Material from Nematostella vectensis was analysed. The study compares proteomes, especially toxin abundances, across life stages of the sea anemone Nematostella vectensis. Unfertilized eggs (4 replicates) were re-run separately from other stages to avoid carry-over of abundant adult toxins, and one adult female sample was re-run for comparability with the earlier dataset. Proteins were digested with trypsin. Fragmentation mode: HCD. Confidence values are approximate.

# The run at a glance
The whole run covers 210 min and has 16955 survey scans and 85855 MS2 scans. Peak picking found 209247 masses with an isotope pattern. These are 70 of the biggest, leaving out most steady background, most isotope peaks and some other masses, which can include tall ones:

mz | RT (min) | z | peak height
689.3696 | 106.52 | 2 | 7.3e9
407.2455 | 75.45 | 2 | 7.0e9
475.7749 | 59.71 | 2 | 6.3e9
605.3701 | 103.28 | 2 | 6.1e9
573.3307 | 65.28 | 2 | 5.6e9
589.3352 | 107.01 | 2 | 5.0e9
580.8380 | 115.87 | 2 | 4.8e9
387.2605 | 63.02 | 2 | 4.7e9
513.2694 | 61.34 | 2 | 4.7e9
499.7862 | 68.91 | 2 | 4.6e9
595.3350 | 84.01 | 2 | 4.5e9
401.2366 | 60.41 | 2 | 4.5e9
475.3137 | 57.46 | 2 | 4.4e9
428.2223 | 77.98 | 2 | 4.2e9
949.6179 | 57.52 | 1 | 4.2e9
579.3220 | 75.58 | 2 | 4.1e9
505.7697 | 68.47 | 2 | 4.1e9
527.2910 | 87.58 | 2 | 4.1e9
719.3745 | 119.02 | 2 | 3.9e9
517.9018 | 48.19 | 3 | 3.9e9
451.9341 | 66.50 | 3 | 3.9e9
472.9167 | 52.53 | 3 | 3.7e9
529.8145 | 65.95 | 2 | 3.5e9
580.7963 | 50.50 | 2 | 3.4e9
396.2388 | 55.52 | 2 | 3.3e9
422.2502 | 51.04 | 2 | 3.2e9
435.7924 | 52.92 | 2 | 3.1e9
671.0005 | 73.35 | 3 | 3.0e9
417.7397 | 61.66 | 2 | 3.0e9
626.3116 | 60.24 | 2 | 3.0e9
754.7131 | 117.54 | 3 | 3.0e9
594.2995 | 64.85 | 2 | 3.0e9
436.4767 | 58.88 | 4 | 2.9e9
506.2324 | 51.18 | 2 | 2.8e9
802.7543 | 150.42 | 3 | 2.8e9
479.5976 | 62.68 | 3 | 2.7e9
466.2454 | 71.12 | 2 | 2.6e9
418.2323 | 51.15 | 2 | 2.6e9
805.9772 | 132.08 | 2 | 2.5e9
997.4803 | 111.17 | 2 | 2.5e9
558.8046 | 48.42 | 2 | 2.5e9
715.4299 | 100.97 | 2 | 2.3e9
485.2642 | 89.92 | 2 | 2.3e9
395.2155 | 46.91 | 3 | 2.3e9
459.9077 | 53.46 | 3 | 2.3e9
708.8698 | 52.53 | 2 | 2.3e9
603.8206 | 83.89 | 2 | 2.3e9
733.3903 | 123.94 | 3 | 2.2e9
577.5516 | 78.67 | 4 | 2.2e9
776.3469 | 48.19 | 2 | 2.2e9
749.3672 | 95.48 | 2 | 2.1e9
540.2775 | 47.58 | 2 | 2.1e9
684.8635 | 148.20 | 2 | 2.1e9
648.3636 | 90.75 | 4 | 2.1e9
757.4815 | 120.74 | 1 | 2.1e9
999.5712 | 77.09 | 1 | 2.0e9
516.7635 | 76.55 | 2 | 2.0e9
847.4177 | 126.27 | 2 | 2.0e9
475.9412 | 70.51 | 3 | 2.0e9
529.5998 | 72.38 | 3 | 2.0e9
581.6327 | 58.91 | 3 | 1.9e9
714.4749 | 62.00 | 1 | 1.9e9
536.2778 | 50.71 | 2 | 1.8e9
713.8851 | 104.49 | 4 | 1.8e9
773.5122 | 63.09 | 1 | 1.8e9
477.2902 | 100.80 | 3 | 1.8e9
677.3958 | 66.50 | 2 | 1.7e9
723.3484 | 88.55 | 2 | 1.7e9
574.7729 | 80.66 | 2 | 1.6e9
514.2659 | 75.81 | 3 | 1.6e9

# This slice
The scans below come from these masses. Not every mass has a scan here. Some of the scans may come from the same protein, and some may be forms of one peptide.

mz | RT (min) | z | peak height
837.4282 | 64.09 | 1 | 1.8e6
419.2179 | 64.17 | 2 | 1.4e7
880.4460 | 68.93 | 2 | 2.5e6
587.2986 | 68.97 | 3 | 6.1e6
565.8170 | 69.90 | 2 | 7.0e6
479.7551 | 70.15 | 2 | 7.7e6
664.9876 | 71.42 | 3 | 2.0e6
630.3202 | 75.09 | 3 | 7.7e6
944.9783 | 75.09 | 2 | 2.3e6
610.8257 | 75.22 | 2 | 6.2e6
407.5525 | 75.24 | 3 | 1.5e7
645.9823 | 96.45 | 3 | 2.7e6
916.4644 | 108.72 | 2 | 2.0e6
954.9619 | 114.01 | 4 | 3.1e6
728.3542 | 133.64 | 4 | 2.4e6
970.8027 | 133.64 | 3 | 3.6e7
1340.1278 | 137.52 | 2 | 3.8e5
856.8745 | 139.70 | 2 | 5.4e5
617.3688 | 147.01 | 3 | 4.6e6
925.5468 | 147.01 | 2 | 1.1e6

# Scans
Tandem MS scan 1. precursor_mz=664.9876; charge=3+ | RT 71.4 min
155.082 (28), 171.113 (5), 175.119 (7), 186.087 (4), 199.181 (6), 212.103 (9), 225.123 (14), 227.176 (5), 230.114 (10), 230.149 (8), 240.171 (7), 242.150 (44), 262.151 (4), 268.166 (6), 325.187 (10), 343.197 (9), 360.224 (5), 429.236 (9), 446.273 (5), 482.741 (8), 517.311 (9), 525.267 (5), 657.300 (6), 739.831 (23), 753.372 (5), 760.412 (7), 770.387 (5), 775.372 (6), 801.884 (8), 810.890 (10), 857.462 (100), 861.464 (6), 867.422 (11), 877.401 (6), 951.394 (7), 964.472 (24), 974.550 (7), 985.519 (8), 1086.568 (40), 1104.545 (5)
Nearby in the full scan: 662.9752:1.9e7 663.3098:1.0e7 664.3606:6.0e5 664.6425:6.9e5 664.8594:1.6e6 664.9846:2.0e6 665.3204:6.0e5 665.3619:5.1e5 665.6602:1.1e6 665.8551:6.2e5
Fragment annotation: y(4) (525.27), y(6) (753.37), y(7) (867.42), y(8) (964.47), y(8)^2+ (482.74), b(2) (212.10), b(3) (325.19), y(2)-H2O (230.15)
Suggested sequence: [Carbamidomethyl]-GPIAC[Carbamidomethyl]GIMATPNLDNYTK 0.20 / GPIAC[Carbamidomethyl]GIM[Carbamidomethyl]ATPNLDNYTK 0.10
Same sequence; the site is what is uncertain.

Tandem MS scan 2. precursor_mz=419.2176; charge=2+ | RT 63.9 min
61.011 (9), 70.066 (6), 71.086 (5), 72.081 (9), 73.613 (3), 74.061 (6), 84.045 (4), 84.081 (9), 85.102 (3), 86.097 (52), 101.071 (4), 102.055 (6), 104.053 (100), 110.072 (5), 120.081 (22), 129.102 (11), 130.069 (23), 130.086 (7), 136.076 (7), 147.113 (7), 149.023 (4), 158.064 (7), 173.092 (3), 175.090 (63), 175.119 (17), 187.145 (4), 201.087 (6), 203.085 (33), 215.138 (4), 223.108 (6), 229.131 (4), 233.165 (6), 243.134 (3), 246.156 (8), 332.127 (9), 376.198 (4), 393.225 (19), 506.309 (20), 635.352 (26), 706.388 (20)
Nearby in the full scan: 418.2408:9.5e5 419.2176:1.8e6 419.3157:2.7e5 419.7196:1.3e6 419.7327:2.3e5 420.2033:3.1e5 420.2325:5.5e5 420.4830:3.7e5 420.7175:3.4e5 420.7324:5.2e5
Fragment annotation: y(1) (175.12), y(2) (246.16), y(3) (393.23), y(4) (506.31), y(5) (635.35), y(6) (706.39), b(2) (203.09), b(3) (332.13), y(2)-NH3 (229.13), y(3)-NH3 (376.20), a(2) (175.09), internal-AE-CO (173.09), internal-AE (201.09), internal-EI-CO (215.14), internal-EI (243.13), imm(E-H2O) (84.05), imm(L/I) (86.10), imm(E) (102.06), imm(M) (104.05), imm(F) (120.08)
Suggested sequence: MAEIFAR 0.99

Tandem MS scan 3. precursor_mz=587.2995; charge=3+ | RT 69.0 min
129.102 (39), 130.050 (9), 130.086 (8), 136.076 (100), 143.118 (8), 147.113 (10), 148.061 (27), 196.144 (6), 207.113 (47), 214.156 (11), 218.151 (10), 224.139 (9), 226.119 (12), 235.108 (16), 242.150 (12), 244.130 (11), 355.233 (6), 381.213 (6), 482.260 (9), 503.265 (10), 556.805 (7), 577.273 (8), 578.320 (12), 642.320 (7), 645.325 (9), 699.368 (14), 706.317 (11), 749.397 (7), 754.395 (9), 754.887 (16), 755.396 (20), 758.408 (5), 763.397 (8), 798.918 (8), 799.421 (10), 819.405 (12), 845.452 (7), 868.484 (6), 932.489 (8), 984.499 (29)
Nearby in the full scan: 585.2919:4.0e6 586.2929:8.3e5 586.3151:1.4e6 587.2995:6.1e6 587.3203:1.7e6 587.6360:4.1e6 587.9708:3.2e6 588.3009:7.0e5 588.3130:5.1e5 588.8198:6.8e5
Fragment annotation: y(1) (147.11), y(2) (218.15), y(3) (381.21), y(4) (482.26), y(5) (645.33), y(6) (758.41), y(8) (984.50), y(9)^2+ (556.81), y(12)^2+ (699.37), y(13)^2+ (763.40), y(14)^2+ (798.92), b(2) (235.11), y(1)-H2O (129.10), y(1)-NH3 (130.09), y(13)-H2O^2+ (754.40), y(13)-NH3^2+ (754.89), a(2) (207.11), internal-DK (244.13), imm(Y) (136.08), y(14)^2+ iso1 (799.42)
Suggested sequence: YAQGLDKPELYTYAK 0.99

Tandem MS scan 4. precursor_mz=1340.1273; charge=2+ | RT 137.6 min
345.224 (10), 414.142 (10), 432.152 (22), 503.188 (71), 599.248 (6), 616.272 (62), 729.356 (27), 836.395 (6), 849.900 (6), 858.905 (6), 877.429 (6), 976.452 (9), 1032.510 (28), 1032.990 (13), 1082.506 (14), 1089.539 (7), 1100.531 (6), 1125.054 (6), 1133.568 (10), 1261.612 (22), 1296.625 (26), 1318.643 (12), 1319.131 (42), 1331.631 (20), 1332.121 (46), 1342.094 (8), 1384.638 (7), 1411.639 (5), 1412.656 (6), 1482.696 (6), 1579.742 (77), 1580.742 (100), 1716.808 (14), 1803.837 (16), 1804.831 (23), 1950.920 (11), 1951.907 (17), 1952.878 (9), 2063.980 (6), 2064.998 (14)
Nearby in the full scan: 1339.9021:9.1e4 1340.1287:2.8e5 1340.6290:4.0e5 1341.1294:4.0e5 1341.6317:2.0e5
Fragment annotation: y(3) (345.22), y(7) (836.40), y(9) (1032.51), y(10) (1133.57), y(11) (1296.63), y(12) (1411.64), y(13) (1482.70), y(14) (1579.74), y(15) (1716.81), y(15)^2+ (858.91), y(16) (1803.84), y(17) (1950.92), y(18) (2063.98), b(3) (432.15), b(4) (503.19), b(5) (616.27), b(6) (729.36), b(9) (1100.53), y(15)-H2O^2+ (849.90), b(3)-H2O (414.14), b(9)-H2O (1082.51), parent-NH3^2+ (1331.63), parent-NH3^2+ iso1 (1332.12), y(14) iso1 (1580.74), y(16) iso1 (1804.83), y(17) iso1 (1951.91), y(18) iso1 (2065.00)
Suggested sequence: [Carbamyl]-DSWAILFSHPADYTPVC[Carbamidomethyl]TTELGR 0.80

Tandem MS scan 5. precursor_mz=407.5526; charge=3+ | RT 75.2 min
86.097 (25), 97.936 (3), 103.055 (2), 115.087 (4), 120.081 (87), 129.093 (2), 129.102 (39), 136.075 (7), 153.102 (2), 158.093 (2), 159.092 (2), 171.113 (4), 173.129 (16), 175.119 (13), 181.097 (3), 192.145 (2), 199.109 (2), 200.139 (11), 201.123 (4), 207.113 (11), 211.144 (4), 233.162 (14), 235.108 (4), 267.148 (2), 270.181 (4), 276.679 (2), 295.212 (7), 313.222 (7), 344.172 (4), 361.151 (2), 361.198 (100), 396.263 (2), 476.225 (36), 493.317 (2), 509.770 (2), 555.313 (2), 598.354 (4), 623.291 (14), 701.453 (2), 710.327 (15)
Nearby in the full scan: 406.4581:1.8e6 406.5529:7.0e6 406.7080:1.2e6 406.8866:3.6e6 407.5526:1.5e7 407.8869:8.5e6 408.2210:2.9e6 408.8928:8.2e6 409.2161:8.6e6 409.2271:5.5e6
Fragment annotation: y(1) (175.12), y(2) (361.20), y(3) (476.23), y(4) (623.29), y(5) (710.33), b(2) (200.14), b(3) (313.22), b(6) (598.35), y(1)-NH3 (158.09), y(2)-NH3 (344.17), b(3)-H2O (295.21), b(5)-H2O (493.32), internal-PT-CO (171.11), internal-PT-H2O (181.10), internal-PT (199.11), internal-SF-CO (207.11), internal-LP (211.14), internal-SF (235.11), imm(L/I) (86.10), imm(F) (120.08), imm(W) (159.09)
Suggested sequence: AKLPTSFDWR 0.99

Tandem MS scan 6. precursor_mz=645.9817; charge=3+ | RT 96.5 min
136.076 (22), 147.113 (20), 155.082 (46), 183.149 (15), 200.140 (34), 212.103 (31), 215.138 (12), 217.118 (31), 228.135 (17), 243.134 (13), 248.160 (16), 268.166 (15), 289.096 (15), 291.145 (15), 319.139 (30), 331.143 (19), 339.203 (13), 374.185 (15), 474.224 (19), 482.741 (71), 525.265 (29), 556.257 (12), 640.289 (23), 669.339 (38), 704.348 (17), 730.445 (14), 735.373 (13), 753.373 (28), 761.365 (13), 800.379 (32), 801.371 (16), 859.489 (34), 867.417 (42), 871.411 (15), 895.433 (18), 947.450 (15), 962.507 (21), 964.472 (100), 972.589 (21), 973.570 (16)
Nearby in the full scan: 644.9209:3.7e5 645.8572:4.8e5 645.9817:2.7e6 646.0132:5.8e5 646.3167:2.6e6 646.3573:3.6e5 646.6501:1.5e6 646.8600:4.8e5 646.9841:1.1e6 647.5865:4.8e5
Fragment annotation: y(1) (147.11), y(2) (248.16), y(4) (525.27), y(5) (640.29), y(6) (753.37), y(7) (867.42), y(8) (964.47), y(8)^2+ (482.74), b(2) (155.08), b(3) (268.17), b(4) (339.20), b(6) (556.26), b(7) (669.34), b(8) (800.38), b(9) (871.41), y(6)-H2O (735.37), y(8)-NH3 (947.45), y(8)-NH3^2+ (474.22), internal-NL-CO (200.14), internal-PN (212.10), internal-NL (228.14), internal-AC[Carbamidomethyl]G (289.10), internal-C[Carbamidomethyl]GI (331.14), imm(Y) (136.08)
Suggested sequence: GPIAC[Carbamidomethyl]GIMATPNLDNYTK 0.99

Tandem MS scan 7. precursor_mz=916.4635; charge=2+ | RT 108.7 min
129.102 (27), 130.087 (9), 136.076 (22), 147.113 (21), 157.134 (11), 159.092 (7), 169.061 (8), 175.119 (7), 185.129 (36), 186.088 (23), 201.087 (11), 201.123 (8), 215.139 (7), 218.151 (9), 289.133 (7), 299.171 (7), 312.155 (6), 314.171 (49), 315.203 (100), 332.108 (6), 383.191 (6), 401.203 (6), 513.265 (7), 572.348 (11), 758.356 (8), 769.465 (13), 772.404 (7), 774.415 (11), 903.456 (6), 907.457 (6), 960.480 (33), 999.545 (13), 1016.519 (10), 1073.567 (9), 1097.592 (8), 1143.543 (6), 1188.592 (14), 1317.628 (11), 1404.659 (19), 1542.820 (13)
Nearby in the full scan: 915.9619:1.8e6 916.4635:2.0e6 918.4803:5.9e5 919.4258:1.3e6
Fragment annotation: y(1) (147.11), y(2) (218.15), y(3) (315.20), y(8) (774.42), y(9) (903.46), y(10) (960.48), y(11) (1073.57), y(12) (1188.59), y(13) (1317.63), y(14) (1404.66), b(2) (185.13), b(3) (314.17), b(7) (758.36), y(1)-H2O (129.10), y(1)-NH3 (130.09), y(2)-NH3 (201.12), a(2) (157.13), parent-NH3^2+ (907.46), internal-AE (201.09), internal-SED (332.11), internal-AELS (401.20)
Suggested sequence: LAELSEDLGEAMSGIPAK selected as M+1 0.99

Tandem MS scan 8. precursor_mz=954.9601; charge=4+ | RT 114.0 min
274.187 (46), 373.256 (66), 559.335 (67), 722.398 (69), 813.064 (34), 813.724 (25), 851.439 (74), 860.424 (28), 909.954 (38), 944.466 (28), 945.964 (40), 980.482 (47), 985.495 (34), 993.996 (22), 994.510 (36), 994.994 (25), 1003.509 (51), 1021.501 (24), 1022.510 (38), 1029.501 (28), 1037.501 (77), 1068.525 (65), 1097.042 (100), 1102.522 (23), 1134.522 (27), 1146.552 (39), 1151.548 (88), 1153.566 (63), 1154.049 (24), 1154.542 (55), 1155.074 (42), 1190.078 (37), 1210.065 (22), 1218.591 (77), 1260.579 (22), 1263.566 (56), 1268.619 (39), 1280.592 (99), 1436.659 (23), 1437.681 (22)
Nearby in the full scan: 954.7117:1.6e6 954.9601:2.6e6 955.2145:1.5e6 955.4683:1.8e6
Fragment annotation: y(2) (274.19), y(3) (373.26), y(4) (559.34), y(5) (722.40), y(6) (851.44), y(7) (980.48), y(8) (1037.50), y(9) (1151.55), y(10) (1280.59), b(15)^2+ (860.42), b(16)^2+ (909.95), b(19)^2+ (1068.53), b(20)^2+ (1097.04), b(21)^2+ (1190.08), b(22)^2+ (1218.59), y(9)-NH3 (1134.52), y(10)-NH3 (1263.57), b(17)-H2O^2+ (944.47), b(18)-H2O^2+ (994.00), b(22)-NH3^2+ (1210.07)
Suggested sequence: GVYKEHNTSPEINHIVSVMGWGVENGEEYWVVR selected as M+2 0.90

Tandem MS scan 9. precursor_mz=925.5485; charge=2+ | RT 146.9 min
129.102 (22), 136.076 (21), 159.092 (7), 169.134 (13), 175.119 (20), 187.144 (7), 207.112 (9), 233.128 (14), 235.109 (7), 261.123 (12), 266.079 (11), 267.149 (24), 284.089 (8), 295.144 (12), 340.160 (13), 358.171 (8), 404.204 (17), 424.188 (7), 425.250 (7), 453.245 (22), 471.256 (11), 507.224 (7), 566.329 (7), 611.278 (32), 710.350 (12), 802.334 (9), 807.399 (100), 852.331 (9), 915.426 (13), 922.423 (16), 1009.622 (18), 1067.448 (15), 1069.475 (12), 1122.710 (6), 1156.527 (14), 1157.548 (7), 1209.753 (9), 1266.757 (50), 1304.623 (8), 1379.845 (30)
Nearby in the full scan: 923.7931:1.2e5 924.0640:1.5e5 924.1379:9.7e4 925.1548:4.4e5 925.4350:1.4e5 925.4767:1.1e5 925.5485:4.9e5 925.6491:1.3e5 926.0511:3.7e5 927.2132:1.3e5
Fragment annotation: y(1) (175.12), y(8) (1009.62), y(9) (1122.71), y(11) (1266.76), y(12) (1379.85), b(5) (358.17), b(6) (471.26), b(5)-H2O (340.16), b(6)-H2O (453.25), b(7)-H2O (566.33)
Suggested sequence: AAGGTIIGSIFSVIFLKR 0.90

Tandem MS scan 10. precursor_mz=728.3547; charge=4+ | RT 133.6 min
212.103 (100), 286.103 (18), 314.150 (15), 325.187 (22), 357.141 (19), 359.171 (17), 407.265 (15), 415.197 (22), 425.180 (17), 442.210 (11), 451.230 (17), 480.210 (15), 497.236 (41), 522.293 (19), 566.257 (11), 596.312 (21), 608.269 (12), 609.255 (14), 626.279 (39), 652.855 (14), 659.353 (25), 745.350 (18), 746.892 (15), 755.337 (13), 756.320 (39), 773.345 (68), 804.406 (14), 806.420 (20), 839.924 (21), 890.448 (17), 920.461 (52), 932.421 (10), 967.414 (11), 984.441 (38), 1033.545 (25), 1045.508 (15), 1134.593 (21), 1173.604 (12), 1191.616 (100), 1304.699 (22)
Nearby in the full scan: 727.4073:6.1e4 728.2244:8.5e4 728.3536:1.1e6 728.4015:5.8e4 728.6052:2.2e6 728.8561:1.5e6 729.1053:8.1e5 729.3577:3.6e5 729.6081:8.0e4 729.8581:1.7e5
Fragment annotation: y(3) (407.27), y(4) (522.29), y(5) (659.35), y(6) (806.42), y(7) (920.46), y(8) (1033.55), y(9) (1134.59), y(10) (1191.62), y(10)^2+ (596.31), y(11) (1304.70), y(11)^2+ (652.86), y(13)^2+ (746.89), y(14)^2+ (804.41), y(15)^2+ (839.92), y(16)^2+ (890.45), b(2) (212.10), b(3) (325.19), b(5) (497.24), b(6) (626.28), b(7) (773.35), b(9) (984.44), y(10)-H2O (1173.60), b(5)-NH3 (480.21), b(6)-H2O (608.27), b(6)-NH3 (609.26), b(7)-H2O (755.34), b(7)-NH3 (756.32), b(9)-NH3 (967.41), a(7) (745.35), internal-FPN (359.17)
Suggested sequence: PNLGDEFPNFTADSTIGTINFHDFIK 0.99

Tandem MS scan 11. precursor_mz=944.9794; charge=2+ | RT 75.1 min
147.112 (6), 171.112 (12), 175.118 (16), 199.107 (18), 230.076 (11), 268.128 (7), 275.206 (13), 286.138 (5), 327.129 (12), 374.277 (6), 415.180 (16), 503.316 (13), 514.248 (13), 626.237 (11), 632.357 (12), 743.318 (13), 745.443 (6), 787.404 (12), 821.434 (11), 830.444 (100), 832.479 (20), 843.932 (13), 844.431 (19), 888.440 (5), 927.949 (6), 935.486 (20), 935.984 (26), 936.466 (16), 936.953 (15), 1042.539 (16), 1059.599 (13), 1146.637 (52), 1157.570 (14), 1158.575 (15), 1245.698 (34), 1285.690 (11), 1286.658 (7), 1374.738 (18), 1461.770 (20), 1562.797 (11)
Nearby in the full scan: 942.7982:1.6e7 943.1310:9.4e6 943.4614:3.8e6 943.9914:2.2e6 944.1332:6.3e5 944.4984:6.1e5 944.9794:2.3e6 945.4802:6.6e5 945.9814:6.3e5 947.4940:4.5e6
Fragment annotation: y(1) (147.11), y(2) (275.21), y(3) (374.28), y(4) (503.32), y(5) (632.36), y(6) (745.44), y(7) (832.48), y(9) (1059.60), y(10) (1146.64), y(11) (1245.70), y(12) (1374.74), y(13) (1461.77), y(15)^2+ (830.44), b(2) (230.08), b(3) (327.13), b(7) (743.32), y(15)-H2O^2+ (821.43), b(6)-H2O (626.24), parent-NH3^2+ (936.47), internal-PT-CO (171.11), internal-PT (199.11), internal-PTS-H2O (268.13), internal-PTS (286.14), internal-PTSE (415.18), internal-PTSEV (514.25)
Suggested sequence: NDPTSEVSNLSLEEVKK 0.99

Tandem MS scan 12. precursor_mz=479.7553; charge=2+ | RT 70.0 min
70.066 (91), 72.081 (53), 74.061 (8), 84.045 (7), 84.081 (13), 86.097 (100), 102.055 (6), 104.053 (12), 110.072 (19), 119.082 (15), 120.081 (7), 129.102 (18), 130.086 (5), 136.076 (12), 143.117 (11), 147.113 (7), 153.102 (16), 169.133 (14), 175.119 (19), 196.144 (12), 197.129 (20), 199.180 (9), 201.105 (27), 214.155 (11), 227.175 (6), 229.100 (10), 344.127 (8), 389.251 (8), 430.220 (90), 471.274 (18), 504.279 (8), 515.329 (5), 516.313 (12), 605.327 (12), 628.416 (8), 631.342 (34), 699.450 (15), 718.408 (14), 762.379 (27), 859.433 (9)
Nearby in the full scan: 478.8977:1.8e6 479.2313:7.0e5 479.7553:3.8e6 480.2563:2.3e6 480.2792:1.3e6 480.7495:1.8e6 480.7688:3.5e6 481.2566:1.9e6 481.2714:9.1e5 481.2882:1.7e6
Fragment annotation: y(1) (175.12), y(4) (516.31), y(5) (631.34), y(6) (762.38), y(7) (859.43), y(7)^2+ (430.22), b(2) (197.13), a(2) (169.13), internal-PM-CO (201.11), internal-PM (229.10), internal-PMD (344.13), imm(P) (70.07), imm(V) (72.08), imm(E-H2O) (84.05), imm(L/I) (86.10), imm(E) (102.06), imm(M) (104.05)
Suggested sequence: VPMDVLER 0.99

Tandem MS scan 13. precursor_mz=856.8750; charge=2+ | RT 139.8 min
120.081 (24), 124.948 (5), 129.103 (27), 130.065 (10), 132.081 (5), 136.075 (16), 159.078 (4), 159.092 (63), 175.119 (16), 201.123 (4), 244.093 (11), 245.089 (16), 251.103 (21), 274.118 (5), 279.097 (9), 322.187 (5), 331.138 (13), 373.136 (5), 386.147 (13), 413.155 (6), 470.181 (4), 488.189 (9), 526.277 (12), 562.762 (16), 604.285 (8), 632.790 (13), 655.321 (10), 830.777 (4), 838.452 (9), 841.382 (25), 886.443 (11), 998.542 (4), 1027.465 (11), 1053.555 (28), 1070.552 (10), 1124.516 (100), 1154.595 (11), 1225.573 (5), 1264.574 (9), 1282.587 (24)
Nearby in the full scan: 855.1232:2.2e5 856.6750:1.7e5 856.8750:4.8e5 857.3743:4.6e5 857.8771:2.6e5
Fragment annotation: y(1) (175.12), y(2) (322.19), y(4) (526.28), y(5) (655.32), y(7) (841.38), y(8) (1027.47), y(9) (1124.52), y(9)^2+ (562.76), y(10) (1225.57), y(11) (1282.59), b(2) (245.09), b(4) (488.19), y(10)-H2O^2+ (604.29), y(11)-H2O (1264.57), y(11)-H2O^2+ (632.79), b(3)-H2O (413.16), b(4)-H2O (470.18), internal-GT (159.08), internal-SW (274.12), internal-SWG (331.14), internal-GEEG (373.14), imm(F) (120.08), imm(W) (159.09)
Suggested sequence: [Carbamyl]-NSWGTPWGEEGFFR 0.80

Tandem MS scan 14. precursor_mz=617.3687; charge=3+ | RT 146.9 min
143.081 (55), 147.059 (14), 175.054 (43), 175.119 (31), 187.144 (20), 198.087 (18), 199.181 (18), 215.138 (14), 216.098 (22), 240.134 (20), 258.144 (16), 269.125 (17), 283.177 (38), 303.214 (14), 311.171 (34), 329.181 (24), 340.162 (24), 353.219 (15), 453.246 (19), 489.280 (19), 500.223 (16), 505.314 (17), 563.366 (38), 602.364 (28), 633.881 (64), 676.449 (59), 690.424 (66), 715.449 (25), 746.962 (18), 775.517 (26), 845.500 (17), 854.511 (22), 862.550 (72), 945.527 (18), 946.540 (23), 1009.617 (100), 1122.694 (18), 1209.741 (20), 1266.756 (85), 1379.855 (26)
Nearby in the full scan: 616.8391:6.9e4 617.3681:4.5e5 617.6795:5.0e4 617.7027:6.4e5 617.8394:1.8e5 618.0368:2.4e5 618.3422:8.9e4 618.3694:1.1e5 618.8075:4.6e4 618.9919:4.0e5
Same neutral mass as scan 9, at another charge and at about the same time. Recurring here: scan 9's y(1), y(8), y(9) and y(11).
Fragment annotation: y(1) (175.12), y(2) (303.21), y(4) (563.37), y(5) (676.45), y(6) (775.52), y(7) (862.55), y(8) (1009.62), y(8)^2+ (505.31), y(9) (1122.69), y(10) (1209.74), y(11) (1266.76), y(11)^2+ (633.88), y(12)^2+ (690.42), y(13)^2+ (746.96), y(16)^2+ (854.51), b(2) (143.08), y(16)-H2O^2+ (845.50), b(5)-H2O (340.16), b(6)-H2O (453.25), internal-TI-CO (187.14), internal-GGT-H2O (198.09), internal-TI (215.14), internal-GGT (216.10), internal-IGS-H2O (240.13), internal-IGS (258.14), internal-GGTI (329.18)
Suggested sequence: AAGGTIIGSIFSVIFLKR 0.99

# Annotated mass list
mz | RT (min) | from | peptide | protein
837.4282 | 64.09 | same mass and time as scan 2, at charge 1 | MAEIFAR | cathepsin X (A7SGN5)
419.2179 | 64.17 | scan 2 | MAEIFAR | cathepsin X (A7SGN5)
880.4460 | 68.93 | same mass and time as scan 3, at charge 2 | YAQGLDKPELYTYAK | pyridoxal 5'-phosphate synthase (glutamine hydrolyzing) (A7SXL5)
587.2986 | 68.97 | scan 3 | YAQGLDKPELYTYAK | pyridoxal 5'-phosphate synthase (glutamine hydrolyzing) (A7SXL5)
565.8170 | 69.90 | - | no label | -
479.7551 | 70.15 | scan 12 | VPMDVLER | pyridoxal 5'-phosphate synthase (glutamine hydrolyzing) (A7SXL5)
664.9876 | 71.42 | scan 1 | [Carbamidomethyl]-GPIAC[Carbamidomethyl]GIMATPNLDNYTK (only a guess) | cathepsin X (A7SGN5), if the peptide is right
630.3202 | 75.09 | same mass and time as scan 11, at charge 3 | NDPTSEVSNLSLEEVKK | pyridoxal 5'-phosphate synthase (glutamine hydrolyzing) (A7SXL5)
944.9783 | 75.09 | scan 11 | NDPTSEVSNLSLEEVKK | pyridoxal 5'-phosphate synthase (glutamine hydrolyzing) (A7SXL5)
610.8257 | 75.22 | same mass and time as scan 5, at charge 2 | AKLPTSFDWR | cathepsin X (A7SGN5)
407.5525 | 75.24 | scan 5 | AKLPTSFDWR | cathepsin X (A7SGN5)
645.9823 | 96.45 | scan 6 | GPIAC[Carbamidomethyl]GIMATPNLDNYTK | cathepsin X (A7SGN5)
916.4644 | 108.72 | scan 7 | LAELSEDLGEAMSGIPAK selected as M+1 | pyridoxal 5'-phosphate synthase (glutamine hydrolyzing) (A7SXL5)
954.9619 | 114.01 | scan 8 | GVYKEHNTSPEINHIVSVMGWGVENGEEYWVVR selected as M+2 | cathepsin X (A7SGN5)
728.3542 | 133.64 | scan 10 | PNLGDEFPNFTADSTIGTINFHDFIK | Thioredoxin domain-containing protein (A7RMT9)
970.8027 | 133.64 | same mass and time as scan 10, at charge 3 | PNLGDEFPNFTADSTIGTINFHDFIK | Thioredoxin domain-containing protein (A7RMT9)
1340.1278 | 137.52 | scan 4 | [Carbamyl]-DSWAILFSHPADYTPVC[Carbamidomethyl]TTELGR (uncertain) | Thioredoxin domain-containing protein (A7RMT9), if the peptide is right
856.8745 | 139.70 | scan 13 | [Carbamyl]-NSWGTPWGEEGFFR (uncertain) | cathepsin X (A7SGN5), if the peptide is right
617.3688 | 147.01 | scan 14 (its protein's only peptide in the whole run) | AAGGTIIGSIFSVIFLKR | MICOS complex subunit MIC10 (A7SEL8) (rests on one peptide)
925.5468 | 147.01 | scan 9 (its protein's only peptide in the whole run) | AAGGTIIGSIFSVIFLKR | MICOS complex subunit MIC10 (A7SEL8) (rests on one peptide)

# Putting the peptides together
- Scans 2, 5, 6 and 8: 4 peptides of cathepsin X (NEMVEDRAFT_v1g117697, A7SGN5). These scans cover residues 9-18 and 152-209 of its 252 residues. Scans 1 and 13 may belong here too.
- Scans 3, 7, 11 and 12: 4 peptides of pyridoxal 5'-phosphate synthase (glutamine hydrolyzing) (NEMVEDRAFT_v1g194582, A7SXL5). These scans cover residues 11-27, 208-222, 226-233 and 299-316 of its 322 residues.